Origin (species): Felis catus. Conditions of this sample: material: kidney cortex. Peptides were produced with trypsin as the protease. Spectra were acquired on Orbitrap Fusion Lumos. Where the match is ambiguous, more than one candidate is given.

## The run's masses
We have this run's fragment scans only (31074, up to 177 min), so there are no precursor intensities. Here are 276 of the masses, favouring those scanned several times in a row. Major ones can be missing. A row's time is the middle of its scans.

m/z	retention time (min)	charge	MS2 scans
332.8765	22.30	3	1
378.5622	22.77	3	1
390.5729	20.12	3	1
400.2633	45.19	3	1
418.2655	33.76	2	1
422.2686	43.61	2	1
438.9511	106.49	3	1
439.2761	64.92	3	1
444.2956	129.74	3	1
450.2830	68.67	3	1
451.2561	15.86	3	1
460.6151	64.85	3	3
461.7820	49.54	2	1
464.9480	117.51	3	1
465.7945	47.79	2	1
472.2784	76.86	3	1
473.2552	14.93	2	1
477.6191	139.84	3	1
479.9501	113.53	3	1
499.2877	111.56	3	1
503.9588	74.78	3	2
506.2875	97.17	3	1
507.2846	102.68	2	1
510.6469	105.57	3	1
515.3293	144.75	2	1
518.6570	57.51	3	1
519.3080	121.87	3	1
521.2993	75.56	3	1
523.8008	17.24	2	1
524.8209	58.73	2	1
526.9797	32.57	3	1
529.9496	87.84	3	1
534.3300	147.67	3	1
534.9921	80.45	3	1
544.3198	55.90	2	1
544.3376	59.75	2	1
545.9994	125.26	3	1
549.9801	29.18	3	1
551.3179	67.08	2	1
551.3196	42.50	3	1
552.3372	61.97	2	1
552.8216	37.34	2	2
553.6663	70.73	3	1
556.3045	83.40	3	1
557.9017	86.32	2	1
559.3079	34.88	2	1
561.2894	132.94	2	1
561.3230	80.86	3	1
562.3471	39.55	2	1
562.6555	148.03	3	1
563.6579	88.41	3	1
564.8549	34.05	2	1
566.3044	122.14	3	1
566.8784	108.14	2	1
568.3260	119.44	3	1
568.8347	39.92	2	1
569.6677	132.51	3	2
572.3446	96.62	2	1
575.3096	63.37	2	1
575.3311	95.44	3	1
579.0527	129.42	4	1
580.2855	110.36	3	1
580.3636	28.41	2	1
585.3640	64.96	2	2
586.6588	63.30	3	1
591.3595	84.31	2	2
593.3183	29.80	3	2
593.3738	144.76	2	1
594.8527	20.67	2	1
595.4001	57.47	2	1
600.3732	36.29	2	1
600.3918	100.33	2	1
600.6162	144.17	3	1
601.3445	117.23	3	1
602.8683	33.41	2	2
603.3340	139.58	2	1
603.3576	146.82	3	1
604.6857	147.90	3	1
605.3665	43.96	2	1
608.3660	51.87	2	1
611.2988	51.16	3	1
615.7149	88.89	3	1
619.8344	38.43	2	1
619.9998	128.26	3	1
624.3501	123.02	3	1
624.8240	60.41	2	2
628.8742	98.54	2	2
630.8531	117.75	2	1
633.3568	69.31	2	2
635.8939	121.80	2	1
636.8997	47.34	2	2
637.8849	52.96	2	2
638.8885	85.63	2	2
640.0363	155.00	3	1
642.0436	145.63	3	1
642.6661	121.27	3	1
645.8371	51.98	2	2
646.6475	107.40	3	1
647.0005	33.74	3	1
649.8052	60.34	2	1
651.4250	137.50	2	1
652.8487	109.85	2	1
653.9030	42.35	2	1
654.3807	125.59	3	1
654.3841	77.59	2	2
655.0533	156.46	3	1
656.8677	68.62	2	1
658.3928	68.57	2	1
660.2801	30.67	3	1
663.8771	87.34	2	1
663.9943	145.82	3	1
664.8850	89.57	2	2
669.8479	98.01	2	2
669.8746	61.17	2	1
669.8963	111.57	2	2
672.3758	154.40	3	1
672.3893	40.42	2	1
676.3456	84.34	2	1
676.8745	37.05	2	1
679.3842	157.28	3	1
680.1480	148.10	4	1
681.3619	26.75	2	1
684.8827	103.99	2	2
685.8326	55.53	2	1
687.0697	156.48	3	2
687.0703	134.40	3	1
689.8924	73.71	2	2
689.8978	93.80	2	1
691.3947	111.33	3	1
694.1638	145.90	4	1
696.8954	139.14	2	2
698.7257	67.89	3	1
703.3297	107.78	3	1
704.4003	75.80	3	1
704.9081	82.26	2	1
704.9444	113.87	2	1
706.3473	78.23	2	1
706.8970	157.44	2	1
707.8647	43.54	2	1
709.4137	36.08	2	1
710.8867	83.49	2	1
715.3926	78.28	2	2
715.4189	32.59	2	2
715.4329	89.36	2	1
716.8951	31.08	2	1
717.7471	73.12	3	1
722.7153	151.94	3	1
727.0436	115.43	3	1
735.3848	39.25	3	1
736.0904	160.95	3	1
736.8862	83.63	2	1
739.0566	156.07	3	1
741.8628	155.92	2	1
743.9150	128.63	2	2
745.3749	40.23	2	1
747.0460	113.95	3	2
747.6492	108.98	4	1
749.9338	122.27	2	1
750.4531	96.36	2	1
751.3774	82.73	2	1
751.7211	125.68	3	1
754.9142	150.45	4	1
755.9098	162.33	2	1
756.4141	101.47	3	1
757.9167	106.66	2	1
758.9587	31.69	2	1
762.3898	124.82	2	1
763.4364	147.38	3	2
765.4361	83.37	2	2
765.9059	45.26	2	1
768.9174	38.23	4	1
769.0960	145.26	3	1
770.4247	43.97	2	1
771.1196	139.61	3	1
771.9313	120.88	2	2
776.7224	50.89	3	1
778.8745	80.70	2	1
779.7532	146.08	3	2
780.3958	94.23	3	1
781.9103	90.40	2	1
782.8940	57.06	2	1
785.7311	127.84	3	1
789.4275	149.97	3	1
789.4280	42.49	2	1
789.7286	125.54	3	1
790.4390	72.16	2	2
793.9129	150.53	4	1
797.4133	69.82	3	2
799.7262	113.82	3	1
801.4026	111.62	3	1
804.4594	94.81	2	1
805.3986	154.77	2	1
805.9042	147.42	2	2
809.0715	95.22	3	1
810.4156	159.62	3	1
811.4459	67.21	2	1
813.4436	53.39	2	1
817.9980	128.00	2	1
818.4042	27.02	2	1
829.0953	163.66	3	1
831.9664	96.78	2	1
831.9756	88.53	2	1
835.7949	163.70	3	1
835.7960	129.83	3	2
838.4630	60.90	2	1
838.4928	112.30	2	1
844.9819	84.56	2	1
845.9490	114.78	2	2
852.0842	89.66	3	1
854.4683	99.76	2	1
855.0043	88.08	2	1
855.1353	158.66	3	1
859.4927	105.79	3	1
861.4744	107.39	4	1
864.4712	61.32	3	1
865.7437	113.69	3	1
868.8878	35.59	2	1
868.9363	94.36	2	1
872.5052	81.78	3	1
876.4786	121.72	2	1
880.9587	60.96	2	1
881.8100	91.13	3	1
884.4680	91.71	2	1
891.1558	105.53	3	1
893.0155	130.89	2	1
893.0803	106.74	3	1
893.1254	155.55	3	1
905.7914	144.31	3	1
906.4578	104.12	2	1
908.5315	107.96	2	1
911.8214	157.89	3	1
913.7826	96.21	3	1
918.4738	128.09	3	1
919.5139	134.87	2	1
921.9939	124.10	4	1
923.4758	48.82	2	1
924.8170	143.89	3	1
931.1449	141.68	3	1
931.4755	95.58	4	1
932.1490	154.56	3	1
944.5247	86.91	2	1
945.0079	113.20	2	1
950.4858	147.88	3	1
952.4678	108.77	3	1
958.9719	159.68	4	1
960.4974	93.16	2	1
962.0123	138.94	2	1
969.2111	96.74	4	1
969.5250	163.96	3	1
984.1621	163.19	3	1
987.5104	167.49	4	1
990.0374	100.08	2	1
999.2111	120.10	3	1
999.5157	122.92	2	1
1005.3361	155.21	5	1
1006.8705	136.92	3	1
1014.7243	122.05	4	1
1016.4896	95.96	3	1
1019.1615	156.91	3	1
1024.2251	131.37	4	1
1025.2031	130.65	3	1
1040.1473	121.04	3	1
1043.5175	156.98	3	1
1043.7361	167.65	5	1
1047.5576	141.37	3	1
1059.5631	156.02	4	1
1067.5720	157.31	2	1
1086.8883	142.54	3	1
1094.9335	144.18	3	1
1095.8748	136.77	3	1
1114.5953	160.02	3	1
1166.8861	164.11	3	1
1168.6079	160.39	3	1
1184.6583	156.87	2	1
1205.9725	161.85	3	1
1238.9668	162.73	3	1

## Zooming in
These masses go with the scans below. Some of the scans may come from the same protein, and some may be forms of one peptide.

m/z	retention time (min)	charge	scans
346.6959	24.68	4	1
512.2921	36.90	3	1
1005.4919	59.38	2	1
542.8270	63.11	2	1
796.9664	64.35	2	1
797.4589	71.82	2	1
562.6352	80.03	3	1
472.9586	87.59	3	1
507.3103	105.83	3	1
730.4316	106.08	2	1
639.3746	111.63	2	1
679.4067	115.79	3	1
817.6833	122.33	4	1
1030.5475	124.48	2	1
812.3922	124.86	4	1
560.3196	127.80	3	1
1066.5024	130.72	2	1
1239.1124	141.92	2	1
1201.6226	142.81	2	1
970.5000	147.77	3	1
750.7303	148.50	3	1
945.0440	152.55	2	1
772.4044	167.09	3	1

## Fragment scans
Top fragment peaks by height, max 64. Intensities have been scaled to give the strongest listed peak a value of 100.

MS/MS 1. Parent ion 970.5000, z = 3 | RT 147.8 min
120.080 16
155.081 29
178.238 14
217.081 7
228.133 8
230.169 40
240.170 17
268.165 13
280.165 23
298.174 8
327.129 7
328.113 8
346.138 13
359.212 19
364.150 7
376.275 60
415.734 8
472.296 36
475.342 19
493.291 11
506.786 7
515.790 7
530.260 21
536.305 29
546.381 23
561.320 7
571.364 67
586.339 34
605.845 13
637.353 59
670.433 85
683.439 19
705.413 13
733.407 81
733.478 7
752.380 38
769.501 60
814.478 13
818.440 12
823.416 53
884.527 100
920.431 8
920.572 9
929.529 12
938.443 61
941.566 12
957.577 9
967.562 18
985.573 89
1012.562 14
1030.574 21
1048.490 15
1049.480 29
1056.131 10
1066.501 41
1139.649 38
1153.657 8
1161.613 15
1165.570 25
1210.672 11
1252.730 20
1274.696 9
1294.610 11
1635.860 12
Marked peaks:
376.28: y1 +K[TMT6plex]
536.31: y2 +C[Carbamidomethyl]
637.35: y3 +T
752.38: y4 +D
823.42: y5 +A
938.44: y6 +D
1066.50: y7 +Q
1165.57: y8 +V
1294.61: y9 +E
359.21: b1 +[TMT6plex]-E
472.30: b2 +I
571.36: b3 +V
670.43: b4 +V
769.50: b5 +V
884.53: b6 +D
985.57: b7 +T
1139.65: b9 +PG
1252.73: b10 +I
920.43: y6-H2O
1048.49: y7-H2O
1049.48: y7-NH3
967.56: b7-H2O
957.58: a7
155.08: int PG
217.08: int DT
228.13: int VQ
268.17: int PGI
346.14: int FDT-H2O
364.15: int FDT
530.26: int PGIFD
120.08: imm F
230.17: cleaved tag
Proposed sequence: [TMT6plex]-EIVVVDTPGIFDTEVQDADTC[Carbamidomethyl]K[TMT6plex]
How sure: very high

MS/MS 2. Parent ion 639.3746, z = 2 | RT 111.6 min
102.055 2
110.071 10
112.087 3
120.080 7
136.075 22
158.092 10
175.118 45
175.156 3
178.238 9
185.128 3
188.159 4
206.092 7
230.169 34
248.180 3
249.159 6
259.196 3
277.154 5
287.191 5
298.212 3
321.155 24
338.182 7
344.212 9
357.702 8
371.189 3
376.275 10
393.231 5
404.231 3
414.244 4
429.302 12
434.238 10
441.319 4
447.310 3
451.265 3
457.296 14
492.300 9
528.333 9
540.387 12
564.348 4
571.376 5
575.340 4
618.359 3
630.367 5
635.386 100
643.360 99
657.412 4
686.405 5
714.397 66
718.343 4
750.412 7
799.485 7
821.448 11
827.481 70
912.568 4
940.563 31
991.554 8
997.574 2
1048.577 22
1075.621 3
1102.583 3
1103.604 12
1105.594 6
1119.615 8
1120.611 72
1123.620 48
Marked peaks:
175.12: y1 +R
338.18: y2 +Y
451.27: y3 +L
564.35: y4 +L
635.39: y5 +A
750.41: y6 +D
821.45: y7 +A
991.55: y9 +GI
287.19: b1 +[TMT6plex]-G
344.21: b2 +G
457.30: b3 +I
528.33: b4 +A
643.36: b5 +D
714.40: b6 +A
827.48: b7 +L
940.56: b8 +L
158.09: y1-NH3
321.16: y2-NH3
434.24: y3-NH3
618.36: y5-NH3
259.20: a1
429.30: a3
686.41: a6
799.49: a7
912.57: a8
630.37: prec-H2O 2+
185.13: int IA
249.16: int LY-CO
277.15: int LY
298.21: int ALL
371.19: int IADA
112.09: imm R-NH3
136.08: imm Y
230.17: cleaved tag
Proposed sequence: [TMT6plex]-GGIADALLYR
How sure: very high

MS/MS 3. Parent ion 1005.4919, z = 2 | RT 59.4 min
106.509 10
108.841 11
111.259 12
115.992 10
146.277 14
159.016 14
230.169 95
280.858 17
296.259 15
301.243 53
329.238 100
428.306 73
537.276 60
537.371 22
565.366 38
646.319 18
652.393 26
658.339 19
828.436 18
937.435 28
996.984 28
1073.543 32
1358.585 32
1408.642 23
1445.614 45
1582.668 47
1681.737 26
Marked peaks:
937.44: y7
1358.59: y10 +YEE
1445.61: y11 +S
1582.67: y12 +H
1681.74: y13 +V
329.24: b1 +[TMT6plex]-V
428.31: b2 +V
565.37: b3 +H
652.39: b4 +S
1073.54: b7 +YEE
537.28: b7 2+
658.34: b9 2+ +LE
301.24: a1
537.37: a3
996.98: prec-NH3 2+
230.17: cleaved tag
Proposed sequence: [TMT6plex]-VVHSYEELEENYNR
How sure: high

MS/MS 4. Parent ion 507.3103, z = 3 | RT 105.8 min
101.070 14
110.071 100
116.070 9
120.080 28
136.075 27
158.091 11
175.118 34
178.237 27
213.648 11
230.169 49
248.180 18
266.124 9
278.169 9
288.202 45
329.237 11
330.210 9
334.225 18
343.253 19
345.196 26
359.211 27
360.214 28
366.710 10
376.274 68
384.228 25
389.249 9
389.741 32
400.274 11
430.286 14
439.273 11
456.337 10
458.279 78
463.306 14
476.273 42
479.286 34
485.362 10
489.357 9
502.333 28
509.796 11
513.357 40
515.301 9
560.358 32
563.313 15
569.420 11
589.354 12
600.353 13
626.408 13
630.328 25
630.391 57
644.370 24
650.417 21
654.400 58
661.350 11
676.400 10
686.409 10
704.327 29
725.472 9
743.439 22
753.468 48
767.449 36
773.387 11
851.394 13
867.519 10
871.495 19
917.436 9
Marked peaks:
175.12: y1 +R
389.25: y3 +LT
502.33: y4 +L
630.39: y5 +Q
767.45: y6 +H
384.23: y6 2+
345.20: b1 +[TMT6plex]-D
458.28: b2 +I
654.40: b4 +PV
753.47: b5 +V
509.80: b7 2+ +HQ
158.09: y1-NH3
430.29: a2
626.41: a4
725.47: a5
101.07: imm Q
110.07: imm H
230.17: cleaved tag
Proposed sequence: [TMT6plex]-DIPVVHQLLTR
How sure: very high

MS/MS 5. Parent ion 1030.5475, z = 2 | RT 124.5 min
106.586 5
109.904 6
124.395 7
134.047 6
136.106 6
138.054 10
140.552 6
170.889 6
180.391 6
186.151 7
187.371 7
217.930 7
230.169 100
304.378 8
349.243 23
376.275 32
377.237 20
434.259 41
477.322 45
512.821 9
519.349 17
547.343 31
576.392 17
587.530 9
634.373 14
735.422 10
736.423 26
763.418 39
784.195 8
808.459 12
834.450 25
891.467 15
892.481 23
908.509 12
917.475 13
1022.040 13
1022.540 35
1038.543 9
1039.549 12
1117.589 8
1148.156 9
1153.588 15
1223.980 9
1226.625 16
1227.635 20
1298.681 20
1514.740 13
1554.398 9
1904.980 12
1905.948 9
Marked peaks:
376.28: y1 +K[TMT6plex]
477.32: y2 +T
576.39: y3 +V
736.42: y4 +C[Carbamidomethyl]
908.51: y6 +TA
1022.54: y7 +N
1226.63: y9 +GF
377.24: b1 +[TMT6plex]-F
434.26: b2 +G
547.34: b3 +L
634.37: b4 +S
763.42: b5 +E
834.45: b6 +A
891.47: b7 +G
1038.54: b8 +F
349.24: a1
519.35: a3
735.42: a5
1022.04: prec-NH3 2+
230.17: cleaved tag
1227.64: y9 iso1
Proposed sequence: [TMT6plex]-FGLSEAGFNTAC[Carbamidomethyl]VTK[TMT6plex]
How sure: very high

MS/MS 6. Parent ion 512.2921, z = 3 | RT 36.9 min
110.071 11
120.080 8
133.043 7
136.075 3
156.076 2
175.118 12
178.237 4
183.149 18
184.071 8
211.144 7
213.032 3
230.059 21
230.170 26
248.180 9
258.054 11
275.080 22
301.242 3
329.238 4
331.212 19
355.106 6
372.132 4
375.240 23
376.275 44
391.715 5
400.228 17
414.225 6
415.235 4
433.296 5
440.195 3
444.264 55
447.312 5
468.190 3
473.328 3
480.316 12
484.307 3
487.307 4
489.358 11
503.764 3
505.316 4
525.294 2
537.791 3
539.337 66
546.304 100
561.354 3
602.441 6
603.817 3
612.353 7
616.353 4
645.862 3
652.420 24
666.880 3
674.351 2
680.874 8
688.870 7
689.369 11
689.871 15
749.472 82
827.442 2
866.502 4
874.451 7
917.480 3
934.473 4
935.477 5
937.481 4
Marked peaks:
175.12: y1 +R
331.21: y3 2+ +K[TMT6plex]E
546.30: y7 2+
603.82: y8 2+ +D
329.24: b1 +[TMT6plex]-V
444.26: b2 +D
612.35: b4 +PA
874.45: b6 +FD
616.35: b7 2+ +K[TMT6plex]
680.87: b8 2+ +E
537.79: y7-NH3 2+
301.24: a1
120.08: imm F
230.17: cleaved tag
Proposed sequence: [TMT6plex]-VDPAFDK[TMT6plex]ER
How sure: very high

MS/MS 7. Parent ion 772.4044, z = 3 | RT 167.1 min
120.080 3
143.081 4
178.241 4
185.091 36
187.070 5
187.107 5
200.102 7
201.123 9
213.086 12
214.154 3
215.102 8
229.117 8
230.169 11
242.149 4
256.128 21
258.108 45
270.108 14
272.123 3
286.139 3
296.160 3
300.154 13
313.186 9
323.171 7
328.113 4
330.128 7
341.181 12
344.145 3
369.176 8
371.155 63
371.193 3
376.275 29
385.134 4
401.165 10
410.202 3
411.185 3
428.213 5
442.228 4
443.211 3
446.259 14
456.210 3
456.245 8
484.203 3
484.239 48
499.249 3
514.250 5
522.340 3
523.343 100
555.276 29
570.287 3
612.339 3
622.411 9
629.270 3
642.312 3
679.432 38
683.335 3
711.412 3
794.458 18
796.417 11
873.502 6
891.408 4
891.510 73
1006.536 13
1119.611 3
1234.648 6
Marked peaks:
376.28: y1 +K[TMT6plex]
523.34: y2 +F
622.41: y3 +V
679.43: y4 +G
794.46: y5 +D
891.51: y6 +P
446.26: y6 2+
1006.54: y7 +D
1234.65: y9 +DI
185.09: b2 +[Acetyl]-AA
256.13: b3 +A
371.16: b4 +D
484.24: b5 +L
555.28: b6 +A
683.34: b7 +Q
796.42: b8 +I
873.50: y6-H2O
456.25: a5
143.08: int AA
187.07: int AD
187.11: int DV-CO
200.10: int AQ
201.12: int DL-CO
213.09: int DP
214.15: int QI-CO
215.10: int DV
229.12: int DL
242.15: int QI
258.11: int AAD
270.11: int PDG
272.12: int DGV
286.14: int ADV
300.15: int ADL
313.19: int LAQ
328.11: int DPD
330.13: int DVD
344.15: int DID
369.18: int PDGV
371.19: int AADL
385.13: int DPDG
401.17: int ADVD
428.21: int DLAQ
443.21: int DVDI
120.08: imm F
230.17: cleaved tag
Proposed sequence: [Acetyl]-AAADLAQIADVDIDPDGVFK[TMT6plex]
How sure: very high

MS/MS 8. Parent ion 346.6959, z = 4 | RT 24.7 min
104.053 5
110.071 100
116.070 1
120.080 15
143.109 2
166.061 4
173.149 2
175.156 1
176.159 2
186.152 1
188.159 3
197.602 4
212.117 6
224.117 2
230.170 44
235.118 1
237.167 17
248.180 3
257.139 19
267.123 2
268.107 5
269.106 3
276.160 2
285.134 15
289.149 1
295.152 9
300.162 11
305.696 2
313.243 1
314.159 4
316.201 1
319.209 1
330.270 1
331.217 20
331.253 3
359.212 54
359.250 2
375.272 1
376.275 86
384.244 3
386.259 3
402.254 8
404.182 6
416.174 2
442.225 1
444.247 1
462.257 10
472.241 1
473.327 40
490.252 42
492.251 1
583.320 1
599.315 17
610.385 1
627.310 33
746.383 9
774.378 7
Marked peaks:
376.28: y1 +K[TMT6plex]
473.33: y2 +P
237.17: y2 2+
610.39: y3 +H
305.70: y3 2+
359.21: b1 +[TMT6plex]-E
490.25: b2 +M
627.31: b3 +H
314.16: b3 2+
774.38: b4 +F
359.25: y1-NH3
472.24: b2-H2O
331.22: a1
462.26: a2
599.32: a3
746.38: a4
235.12: int HP
257.14: int HF-CO
269.11: int MH
285.13: int HF
416.17: int MHF
104.05: imm M
110.07: imm H
120.08: imm F
230.17: cleaved tag
Proposed sequence: [TMT6plex]-EMHFHPK[TMT6plex]
How sure: very high

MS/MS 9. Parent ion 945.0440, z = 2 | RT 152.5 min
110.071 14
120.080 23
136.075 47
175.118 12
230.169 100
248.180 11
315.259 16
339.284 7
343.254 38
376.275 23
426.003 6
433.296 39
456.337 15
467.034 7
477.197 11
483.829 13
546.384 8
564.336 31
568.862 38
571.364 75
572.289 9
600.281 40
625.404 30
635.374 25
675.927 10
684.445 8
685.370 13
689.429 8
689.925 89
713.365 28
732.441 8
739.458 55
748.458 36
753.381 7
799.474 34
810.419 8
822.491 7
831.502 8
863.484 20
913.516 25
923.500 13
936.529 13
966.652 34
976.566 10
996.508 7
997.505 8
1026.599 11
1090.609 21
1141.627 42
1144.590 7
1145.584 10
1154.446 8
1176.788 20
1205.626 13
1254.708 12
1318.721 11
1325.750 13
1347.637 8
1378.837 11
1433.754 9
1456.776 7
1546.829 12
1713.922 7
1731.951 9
Marked peaks:
376.28: y1 +K[TMT6plex]
433.30: y2 +G
564.34: y3 +M
635.37: y4 +A
748.46: y5 +L
863.48: y6 +D
976.57: y7 +I
1090.61: y8 +N
1205.63: y9 +D
1318.72: y10 +I
1433.75: y11 +D
1546.83: y12 +L
343.25: b1 +[TMT6plex]-I
456.34: b2 +L
571.36: b3 +D
684.45: b4 +I
799.47: b5 +D
913.52: b6 +N
1026.60: b7 +I
1141.63: b8 +D
1254.71: b9 +L
1325.75: b10 +A
1456.78: b11 +M
315.26: a1
936.53: prec-NH3 2+
230.17: cleaved tag
Proposed sequence: [TMT6plex]-ILDIDNIDLAMGK[TMT6plex]
How sure: very high

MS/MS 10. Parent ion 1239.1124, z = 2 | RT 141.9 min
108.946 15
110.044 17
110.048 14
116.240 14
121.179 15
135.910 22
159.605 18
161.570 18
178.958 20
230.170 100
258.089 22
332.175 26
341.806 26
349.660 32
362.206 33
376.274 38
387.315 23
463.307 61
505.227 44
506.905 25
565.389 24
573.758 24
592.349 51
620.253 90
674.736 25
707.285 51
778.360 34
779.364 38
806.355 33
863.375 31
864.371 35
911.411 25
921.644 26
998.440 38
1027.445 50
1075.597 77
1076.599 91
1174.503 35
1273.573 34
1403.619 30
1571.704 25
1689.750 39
Marked peaks:
376.27: y1 +K[TMT6plex]
463.31: y2 +S
592.35: y3 +E
1075.60: y7
505.23: b2 +[TMT6plex]-C[Carbamidomethyl]D
620.25: b3 +D
707.29: b4 +S
806.36: b5 +V
863.38: b6 +G
362.21: a1
778.36: a5
230.17: cleaved tag
779.36: a5 iso1
864.37: b6 iso1
1076.60: y7 iso1
Proposed sequence: [TMT6plex]-C[Carbamidomethyl]DDSVGYFVEPC[Carbamidomethyl]IIESK[TMT6plex] isolated at M+1
How sure: very high

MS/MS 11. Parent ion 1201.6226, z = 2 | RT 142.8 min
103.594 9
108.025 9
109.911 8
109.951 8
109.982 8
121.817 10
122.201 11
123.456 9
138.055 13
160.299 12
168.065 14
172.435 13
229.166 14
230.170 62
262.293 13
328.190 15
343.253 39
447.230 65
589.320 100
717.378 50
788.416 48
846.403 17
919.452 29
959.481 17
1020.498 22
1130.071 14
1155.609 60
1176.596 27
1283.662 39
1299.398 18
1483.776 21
Marked peaks:
447.23: y5
846.40: y9
959.48: y10 +I
1155.61: y12 +PV
1283.66: y14 +GA
1483.78: y16 +TV
343.25: b1 +[TMT6plex]-I
589.32: b3 +MD
717.38: b4 +Q
788.42: b5 +A
919.45: b6 +M
1020.50: b7 +T
1176.60: b9 +VG
230.17: cleaved tag
Proposed sequence: [TMT6plex]-IMDQAMTVGAPVIGLNDSGGAR
How sure: very high

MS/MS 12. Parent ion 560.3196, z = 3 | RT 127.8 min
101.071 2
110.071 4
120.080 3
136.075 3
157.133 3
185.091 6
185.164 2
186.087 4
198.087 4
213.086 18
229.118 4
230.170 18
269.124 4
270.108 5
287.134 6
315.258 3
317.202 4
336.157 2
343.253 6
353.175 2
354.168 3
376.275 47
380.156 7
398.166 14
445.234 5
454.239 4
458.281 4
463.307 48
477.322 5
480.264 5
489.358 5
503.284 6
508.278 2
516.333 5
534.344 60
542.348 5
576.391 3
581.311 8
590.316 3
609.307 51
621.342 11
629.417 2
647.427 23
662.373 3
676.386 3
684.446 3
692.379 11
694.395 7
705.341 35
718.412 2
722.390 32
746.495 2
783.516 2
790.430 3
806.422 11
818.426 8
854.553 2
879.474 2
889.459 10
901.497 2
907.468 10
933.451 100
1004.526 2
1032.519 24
Marked peaks:
376.28: y1 +K[TMT6plex]
463.31: y2 +S
534.34: y3 +A
647.43: y4 +L
746.50: y5 +V
343.25: b1 +[TMT6plex]-I
503.28: b2 +C[Carbamidomethyl]
590.32: b3 +S
705.34: b4 +D
818.43: b5 +L
933.45: b6 +D
1032.52: b7 +V
516.33: y3-H2O
629.42: y4-H2O
315.26: a1
790.43: a5
1004.53: a7
229.12: int DL
230.17: cleaved tag
Proposed sequence: [TMT6plex]-IC[Carbamidomethyl]SDLDVLASK[TMT6plex]
How sure: very high

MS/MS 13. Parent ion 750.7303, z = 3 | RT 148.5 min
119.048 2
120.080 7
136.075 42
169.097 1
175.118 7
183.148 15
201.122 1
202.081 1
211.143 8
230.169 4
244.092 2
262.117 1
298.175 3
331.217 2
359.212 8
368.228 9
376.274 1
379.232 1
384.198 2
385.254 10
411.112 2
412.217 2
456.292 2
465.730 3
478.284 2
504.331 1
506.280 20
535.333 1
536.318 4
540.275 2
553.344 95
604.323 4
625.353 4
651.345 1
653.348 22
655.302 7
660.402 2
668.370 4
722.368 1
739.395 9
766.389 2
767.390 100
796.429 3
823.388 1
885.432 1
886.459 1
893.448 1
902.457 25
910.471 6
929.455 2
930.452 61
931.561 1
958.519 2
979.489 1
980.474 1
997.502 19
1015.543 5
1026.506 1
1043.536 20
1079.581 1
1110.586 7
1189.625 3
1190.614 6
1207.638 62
Marked peaks:
175.12: y1 +R
385.25: y3 +PI
456.29: y4 +A
553.34: y5 +P
668.37: y6 +D
796.43: y7 +Q
910.47: y8 +N
997.50: y9 +S
1110.59: y10 +L
1207.64: y11 +P
604.32: y11 2+
359.21: b1 +[TMT6plex]-E
506.28: b2 +F
653.35: b3 +F
767.39: b4 +N
930.45: b5 +Y
1043.54: b6 +L
368.23: y3-NH3
536.32: y5-NH3
651.35: y6-NH3
893.45: y8-NH3
979.49: y9-H2O
980.47: y9-NH3
1189.63: y11-H2O
1190.61: y11-NH3
1026.51: b6-NH3
331.22: a1
478.28: a2
625.35: a3
739.40: a4
902.46: a5
1015.54: a6
169.10: int PA
183.15: int LP-CO
201.12: int LS
202.08: int SN
211.14: int LP
244.09: int QD
262.12: int FN
298.18: int PLS
379.23: int PAPI
412.22: int PLSN
540.28: int PLSNQ
655.30: int PLSNQD
120.08: imm F
136.08: imm Y
230.17: cleaved tag
Proposed sequence: [TMT6plex]-EFFNYLPLSNQDPAPIR
How sure: very high

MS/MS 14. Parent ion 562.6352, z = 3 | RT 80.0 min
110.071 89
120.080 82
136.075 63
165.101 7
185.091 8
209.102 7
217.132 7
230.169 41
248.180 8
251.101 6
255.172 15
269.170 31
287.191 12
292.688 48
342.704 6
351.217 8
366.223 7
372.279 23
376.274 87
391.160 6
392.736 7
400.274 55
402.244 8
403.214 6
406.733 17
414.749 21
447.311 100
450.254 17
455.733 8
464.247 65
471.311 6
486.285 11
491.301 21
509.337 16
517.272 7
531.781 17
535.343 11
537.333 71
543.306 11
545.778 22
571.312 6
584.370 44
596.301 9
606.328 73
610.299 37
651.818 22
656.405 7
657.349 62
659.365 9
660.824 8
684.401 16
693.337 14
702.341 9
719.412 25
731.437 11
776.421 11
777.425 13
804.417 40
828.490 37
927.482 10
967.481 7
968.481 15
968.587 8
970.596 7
Marked peaks:
376.27: y1 +K[TMT6plex]
491.30: y2 +D
606.33: y3 +N[Deamidated]
719.41: y4 +I
486.29: b3 +[TMT6plex]-NAA
543.31: b4 +G
657.35: b5 +N
804.42: b6 +F
967.48: b7 +Y
776.42: a6
120.08: imm F
136.08: imm Y
230.17: cleaved tag
Proposed sequence: [TMT6plex]-NAAGNFYIN[Deamidated]DK[TMT6plex]
How sure: very high

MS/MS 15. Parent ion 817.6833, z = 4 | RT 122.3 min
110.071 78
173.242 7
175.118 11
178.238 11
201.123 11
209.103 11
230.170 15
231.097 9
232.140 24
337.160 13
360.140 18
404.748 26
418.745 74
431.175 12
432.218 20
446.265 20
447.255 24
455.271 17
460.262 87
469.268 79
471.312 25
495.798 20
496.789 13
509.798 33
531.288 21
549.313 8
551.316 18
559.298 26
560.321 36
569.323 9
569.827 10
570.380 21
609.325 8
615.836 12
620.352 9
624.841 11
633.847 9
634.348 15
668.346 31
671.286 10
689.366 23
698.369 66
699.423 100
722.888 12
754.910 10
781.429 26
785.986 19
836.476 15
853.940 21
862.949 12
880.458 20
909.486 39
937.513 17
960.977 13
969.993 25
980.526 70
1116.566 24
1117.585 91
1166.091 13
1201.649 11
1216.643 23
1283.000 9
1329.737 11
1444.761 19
Marked peaks:
175.12: y1 +R
232.14: y2 +G
432.22: y4 +AE
531.29: y5 +V
668.35: y6 +H
781.43: y7 +I
909.49: y8 +Q
980.53: y9 +A
1117.59: y10 +H
559.30: y10 2+
1216.64: y11 +V
1329.74: y12 +L
1444.76: y13 +D
722.89: y13 2+
880.46: y16 2+ +TDV
1116.57: y20 2+
1166.09: y21 2+ +V
471.31: b2 +[TMT6plex]-LQ
570.38: b3 +V
699.42: b4 +E
836.48: b5 +H
418.75: b5 2+
469.27: b6 2+ +T
569.32: b8 2+ +VT
633.85: b9 2+ +E
698.37: b10 2+ +E
754.91: b11 2+ +I
862.95: b13 2+ +TD
969.99: b15 2+ +VD
460.26: b6-H2O 2+
509.80: b7-H2O 2+
560.32: b8-H2O 2+
624.84: b9-H2O 2+
689.37: b10-H2O 2+
853.94: b13-H2O 2+
201.12: int TV
209.10: int HA
231.10: int TE
337.16: int HAQ
360.14: int TEE
431.18: int TDVD
110.07: imm H
230.17: cleaved tag
569.83: b8 2+ iso1
Proposed sequence: [TMT6plex]-LQVEHTVTEEITDVDLVHAQIHVAEGR
How sure: very high

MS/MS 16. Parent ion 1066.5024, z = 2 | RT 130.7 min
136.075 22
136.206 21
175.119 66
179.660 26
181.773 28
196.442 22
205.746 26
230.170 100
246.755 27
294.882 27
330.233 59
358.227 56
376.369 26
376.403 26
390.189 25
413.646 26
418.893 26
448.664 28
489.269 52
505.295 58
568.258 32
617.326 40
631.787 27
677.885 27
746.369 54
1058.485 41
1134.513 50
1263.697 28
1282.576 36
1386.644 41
Marked peaks:
175.12: y1 +R
1386.64: y11
358.23: b1 +[TMT6plex]-Q
489.27: b2 +M
617.33: b3 +Q
746.37: b4 +E
1134.51: b7 +MQE
330.23: a1
136.08: imm Y
230.17: cleaved tag
Proposed sequence: [TMT6plex]-QMQEMQEFYAAELER
How sure: high

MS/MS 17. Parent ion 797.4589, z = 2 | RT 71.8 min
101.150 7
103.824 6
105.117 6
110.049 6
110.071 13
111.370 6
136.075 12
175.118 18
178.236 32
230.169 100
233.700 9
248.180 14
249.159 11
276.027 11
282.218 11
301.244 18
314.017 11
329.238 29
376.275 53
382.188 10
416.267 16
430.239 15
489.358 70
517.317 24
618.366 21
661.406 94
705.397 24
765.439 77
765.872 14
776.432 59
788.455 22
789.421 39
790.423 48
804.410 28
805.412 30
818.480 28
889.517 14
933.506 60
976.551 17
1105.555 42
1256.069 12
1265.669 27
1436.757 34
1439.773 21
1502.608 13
Marked peaks:
376.28: y1 +K[TMT6plex]
489.36: y2 +L
661.41: y4 +GD
776.43: y5 +N[Deamidated]
889.52: y6 +I
976.55: y7 +S
1265.67: y10 +STT
329.24: b1 +[TMT6plex]-V
416.27: b2 +S
517.32: b3 +T
618.37: b4 +T
705.40: b5 +S
818.48: b6 +I
933.51: b7 +N[Deamidated]
1105.56: b9 +GD
301.24: a1
788.46: prec-H2O 2+
230.17: cleaved tag
Proposed sequence: [TMT6plex]-VSTTSIN[Deamidated]GDLK[TMT6plex]
How sure: very high

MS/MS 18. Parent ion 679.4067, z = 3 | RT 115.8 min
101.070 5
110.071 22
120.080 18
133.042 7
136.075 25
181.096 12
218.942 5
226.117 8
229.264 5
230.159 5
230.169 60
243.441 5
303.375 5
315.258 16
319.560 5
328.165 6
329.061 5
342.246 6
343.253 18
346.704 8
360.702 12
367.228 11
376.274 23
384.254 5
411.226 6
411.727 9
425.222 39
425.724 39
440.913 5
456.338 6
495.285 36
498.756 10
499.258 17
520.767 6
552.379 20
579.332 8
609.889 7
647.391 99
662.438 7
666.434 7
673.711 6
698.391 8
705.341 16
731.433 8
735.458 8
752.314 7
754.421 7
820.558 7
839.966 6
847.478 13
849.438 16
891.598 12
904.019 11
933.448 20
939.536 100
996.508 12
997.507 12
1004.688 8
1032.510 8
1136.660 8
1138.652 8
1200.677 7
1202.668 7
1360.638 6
Compared with scan 12, this peptide measures about 357.26 Da heavier. Recurring here: that scan's b1, b4, b6, b7 and y1. Shifted by that mass: that scan's y2 to 820.56 (y3 here), y3 to 891.60 (y4 here), y4 to 1004.69 (y5 here).
Marked peaks:
376.27: y1 +K[TMT6plex]
820.56: y3 +SK[TMT6plex]
891.60: y4 +A
1004.69: y5 +L
552.38: y6 2+ +V
609.89: y7 2+ +D
666.43: y8 2+ +L
847.48: y11 2+ +C[Carbamidomethyl]SD
343.25: b1 +[TMT6plex]-I
705.34: b4 +C[Carbamidomethyl]SD
933.45: b6 +LD
1032.51: b7 +V
315.26: a1
133.04: imm C(cam)
230.17: cleaved tag
Proposed sequence: [TMT6plex]-IC[Carbamidomethyl]SDLDVLASK[TMT6plex]K[TMT6plex]
How sure: very high

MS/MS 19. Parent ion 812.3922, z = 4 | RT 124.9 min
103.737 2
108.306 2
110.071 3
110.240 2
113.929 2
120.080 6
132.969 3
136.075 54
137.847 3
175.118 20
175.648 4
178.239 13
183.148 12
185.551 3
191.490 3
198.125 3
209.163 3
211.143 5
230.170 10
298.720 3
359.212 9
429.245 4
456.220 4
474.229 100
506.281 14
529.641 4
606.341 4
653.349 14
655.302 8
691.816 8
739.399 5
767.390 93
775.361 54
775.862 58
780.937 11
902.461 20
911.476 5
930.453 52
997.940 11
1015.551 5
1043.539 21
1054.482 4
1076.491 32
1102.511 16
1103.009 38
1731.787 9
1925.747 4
Relative to scan 13, the neutral mass is about 996.37 Da heavier. Shared peaks include that scan's b1, b2, b3, b4, b5, b6 and y1. Shifted by that mass, divided by the ion's charge: that scan's y11 2+ to 1102.51 (y19 2+ here).
Marked peaks:
175.12: y1 +R
474.23: y4 +PSD
775.36: y13 2+
1102.51: y19 2+
359.21: b1 +[TMT6plex]-E
506.28: b2 +F
653.35: b3 +F
767.39: b4 +N
930.45: b5 +Y
1043.54: b6 +L
456.22: y4-H2O
739.40: a4
902.46: a5
183.15: int LP-CO
211.14: int LP
655.30: int PLSNQD
110.07: imm H
120.08: imm F
136.08: imm Y
230.17: cleaved tag
775.86: y13 2+ iso1
1103.01: y19 2+ iso1
Proposed sequence: [TMT6plex]-EFFNYLPLSNQDPAPIREC[Carbamidomethyl]HDPSDR
How sure: high

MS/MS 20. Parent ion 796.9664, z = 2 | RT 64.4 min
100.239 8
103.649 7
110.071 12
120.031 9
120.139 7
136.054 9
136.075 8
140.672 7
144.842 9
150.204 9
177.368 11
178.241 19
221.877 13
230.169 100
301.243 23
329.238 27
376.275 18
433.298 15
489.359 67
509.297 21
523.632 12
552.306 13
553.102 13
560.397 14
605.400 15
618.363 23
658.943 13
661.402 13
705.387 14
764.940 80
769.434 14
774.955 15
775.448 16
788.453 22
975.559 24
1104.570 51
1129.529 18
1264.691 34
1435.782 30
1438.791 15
Compared with scan 17, the neutral mass is about 0.98 Da lighter. Recurring here: that scan's b1, b4, y1, y2 and y4. Moved by the same mass: scan 17's b9 to 1104.57, y5 to 775.45, y7 to 975.56, y10 to 1264.69.
Marked peaks:
376.28: y1 +K[TMT6plex]
489.36: y2 +L
661.40: y4 +GD
775.45: y5 +N
975.56: y7 +SI
1264.69: y10 +STT
329.24: b1 +[TMT6plex]-V
618.36: b4 +STT
1104.57: b9
301.24: a1
788.45: prec-NH3 2+
230.17: cleaved tag
Proposed sequence: [TMT6plex]-VSTTSINGDLK[TMT6plex]
How sure: very high

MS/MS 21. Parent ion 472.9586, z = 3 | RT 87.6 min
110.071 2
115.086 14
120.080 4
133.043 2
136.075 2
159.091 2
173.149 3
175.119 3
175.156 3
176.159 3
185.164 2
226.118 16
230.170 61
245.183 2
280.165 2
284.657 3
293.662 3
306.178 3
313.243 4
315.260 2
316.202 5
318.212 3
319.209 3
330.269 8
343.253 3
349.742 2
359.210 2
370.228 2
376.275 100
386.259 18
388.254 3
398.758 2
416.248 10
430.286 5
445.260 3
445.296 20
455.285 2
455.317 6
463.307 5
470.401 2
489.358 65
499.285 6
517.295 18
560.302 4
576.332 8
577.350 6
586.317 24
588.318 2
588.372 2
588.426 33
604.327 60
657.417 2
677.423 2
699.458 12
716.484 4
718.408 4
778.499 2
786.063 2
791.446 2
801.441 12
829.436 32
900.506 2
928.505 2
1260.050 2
Marked peaks:
376.28: y1 +K[TMT6plex]
489.36: y2 +I
245.18: y2 2+
588.43: y3 +V
716.48: y4 +Q
416.25: b1 +[TMT6plex]-W
517.30: b2 +T
604.33: b3 +S
829.44: b5 +PQ
928.51: b6 +V
699.46: y4-NH3
398.76: y5-NH3 2+
499.29: b2-H2O
586.32: b3-H2O
388.25: a1
576.33: a3
801.44: a5
900.51: a6
226.12: int PQ
159.09: imm W
230.17: cleaved tag
Proposed sequence: [TMT6plex]-WTSPQVIK[TMT6plex]
How sure: very high

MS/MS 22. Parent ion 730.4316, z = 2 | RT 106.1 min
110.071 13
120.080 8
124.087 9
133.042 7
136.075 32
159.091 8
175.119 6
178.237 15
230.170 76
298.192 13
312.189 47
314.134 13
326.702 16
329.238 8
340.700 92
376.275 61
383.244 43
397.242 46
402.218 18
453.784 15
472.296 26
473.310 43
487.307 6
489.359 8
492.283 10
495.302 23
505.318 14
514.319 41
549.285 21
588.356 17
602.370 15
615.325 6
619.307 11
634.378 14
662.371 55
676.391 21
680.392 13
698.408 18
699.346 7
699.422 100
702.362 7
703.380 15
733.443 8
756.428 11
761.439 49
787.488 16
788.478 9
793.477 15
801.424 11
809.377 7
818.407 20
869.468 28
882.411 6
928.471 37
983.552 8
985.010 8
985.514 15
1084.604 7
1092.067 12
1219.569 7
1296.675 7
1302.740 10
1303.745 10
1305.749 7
Marked peaks:
376.28: y1 +K[TMT6plex]
505.32: y2 +E
602.37: y3 +P
699.42: y4 +P
402.22: b2 +[TMT6plex]-GD
549.29: b3 +F
662.37: b4 +L
761.44: b5 +V
487.31: y2-H2O
634.38: a4
733.44: a5
120.08: imm F
230.17: cleaved tag
Proposed sequence: [TMT6plex]-GDFLVPPEK[TMT6plex]
How sure: very high

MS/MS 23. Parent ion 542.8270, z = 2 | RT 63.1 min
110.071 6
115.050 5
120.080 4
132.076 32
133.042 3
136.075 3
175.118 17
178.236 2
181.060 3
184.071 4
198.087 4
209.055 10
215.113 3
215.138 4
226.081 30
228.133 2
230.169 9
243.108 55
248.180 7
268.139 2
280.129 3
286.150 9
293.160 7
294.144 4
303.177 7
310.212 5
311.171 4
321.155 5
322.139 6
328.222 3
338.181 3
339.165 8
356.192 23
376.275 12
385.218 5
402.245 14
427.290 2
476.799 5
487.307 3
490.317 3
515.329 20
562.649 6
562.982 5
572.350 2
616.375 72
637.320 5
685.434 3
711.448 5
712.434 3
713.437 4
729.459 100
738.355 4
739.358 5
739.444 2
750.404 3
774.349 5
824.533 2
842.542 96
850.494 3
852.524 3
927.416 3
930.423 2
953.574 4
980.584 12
Marked peaks:
175.12: y1 +R
303.18: y2 +Q
402.25: y3 +V
515.33: y4 +L
616.38: y5 +T
729.46: y6 +L
842.54: y7 +L
243.11: b2 +NQ
356.19: b3 +L
286.15: y2-NH3
385.22: y3-NH3
711.45: y6-H2O
712.43: y6-NH3
824.53: y7-H2O
953.57: y8-NH3
476.80: y8-H2O 2+
226.08: b2-NH3
338.18: b3-H2O
339.17: b3-NH3
215.11: a2
215.14: int LT
228.13: int VQ
310.21: int LLT-H2O
328.22: int LLT
427.29: int LTLV
Proposed sequence: NQLLTLVQR
How sure: very high

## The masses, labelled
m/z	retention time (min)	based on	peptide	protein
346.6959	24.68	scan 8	[TMT6plex]-EMHFHPK[TMT6plex]	pyruvate carboxylase (A0ABI8ASF2)
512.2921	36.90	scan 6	[TMT6plex]-VDPAFDK[TMT6plex]ER	TIMM44
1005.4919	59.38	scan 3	[TMT6plex]-VVHSYEELEENYNR	pyruvate carboxylase (A0ABI8ASF2)
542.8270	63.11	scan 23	NQLLTLVQR	AIG1-type G domain-containing protein (A0ABI8AAE0)
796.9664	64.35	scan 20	[TMT6plex]-VSTTSINGDLK[TMT6plex]	SLC6A19
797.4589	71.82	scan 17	[TMT6plex]-VSTTSIN[Deamidated]GDLK[TMT6plex]	SLC6A19
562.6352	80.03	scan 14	[TMT6plex]-NAAGNFYIN[Deamidated]DK[TMT6plex]	ALDH4A1
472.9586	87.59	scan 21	[TMT6plex]-WTSPQVIK[TMT6plex]	ALDH4A1
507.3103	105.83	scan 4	[TMT6plex]-DIPVVHQLLTR	NMT1
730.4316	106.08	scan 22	[TMT6plex]-GDFLVPPEK[TMT6plex]	PHYHD1
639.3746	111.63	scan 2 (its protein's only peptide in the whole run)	[TMT6plex]-GGIADALLYR	Cytochrome c oxidase subunit 7A2, mitochondrial (A0ABI7XI52) (rests on one peptide)
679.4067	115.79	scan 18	[TMT6plex]-IC[Carbamidomethyl]SDLDVLASK[TMT6plex]K[TMT6plex]	PCCB
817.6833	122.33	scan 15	[TMT6plex]-LQVEHTVTEEITDVDLVHAQIHVAEGR	pyruvate carboxylase (A0ABI8ASF2)
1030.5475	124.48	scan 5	[TMT6plex]-FGLSEAGFNTAC[Carbamidomethyl]VTK[TMT6plex]	SDHA
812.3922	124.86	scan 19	[TMT6plex]-EFFNYLPLSNQDPAPIREC[Carbamidomethyl]HDPSDR	PCCB
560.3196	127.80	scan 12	[TMT6plex]-IC[Carbamidomethyl]SDLDVLASK[TMT6plex]	PCCB
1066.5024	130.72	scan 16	[TMT6plex]-QMQEMQEFYAAELER	AIG1-type G domain-containing protein (A0ABI8AAE0)
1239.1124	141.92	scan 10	[TMT6plex]-C[Carbamidomethyl]DDSVGYFVEPC[Carbamidomethyl]IIESK[TMT6plex] isolated at M+1	ALDH4A1
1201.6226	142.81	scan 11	[TMT6plex]-IMDQAMTVGAPVIGLNDSGGAR	PCCB
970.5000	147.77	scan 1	[TMT6plex]-EIVVVDTPGIFDTEVQDADTC[Carbamidomethyl]K[TMT6plex]	AIG1-type G domain-containing protein (A0ABI8AAE0)
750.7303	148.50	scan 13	[TMT6plex]-EFFNYLPLSNQDPAPIR	PCCB
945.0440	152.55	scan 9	[TMT6plex]-ILDIDNIDLAMGK[TMT6plex]	TIMM44
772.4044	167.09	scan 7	[Acetyl]-AAADLAQIADVDIDPDGVFK[TMT6plex]	PHPT1

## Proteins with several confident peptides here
- Scans 1, 16 and 23: 3 peptides of AIG1-type G domain-containing protein (A0ABI8AAE0). These scans cover residues 200-221, 323-331 and 356-370 of its 447 residues.
- Scans 3, 8 and 15: 3 peptides of pyruvate carboxylase (PC, A0ABI8ASF2). These scans cover residues 271-284, 394-420 and 1162-1168 of its 1243 residues.
- Scans 6 and 9: 2 peptides of Mitochondrial import inner membrane translocase subunit TIM44 (TIMM44, A0ABI8AM27). These scans cover residues 343-351 and 406-418 of its 489 residues.
- Scans 10, 14 and 21: 3 peptides of Multifunctional fusion protein (ALDH4A1, A0ABI7YPM2). These scans cover residues 421-437, 499-509 and 541-548 of its 607 residues.
- Scans 11, 12, 13, 18 and 19: 5 peptides of Propionyl-CoA carboxylase beta chain, mitochondrial (PCCB, A0ABI7ZI80). These scans cover residues 144-165, 273-297 and 515-526 of its 539 residues.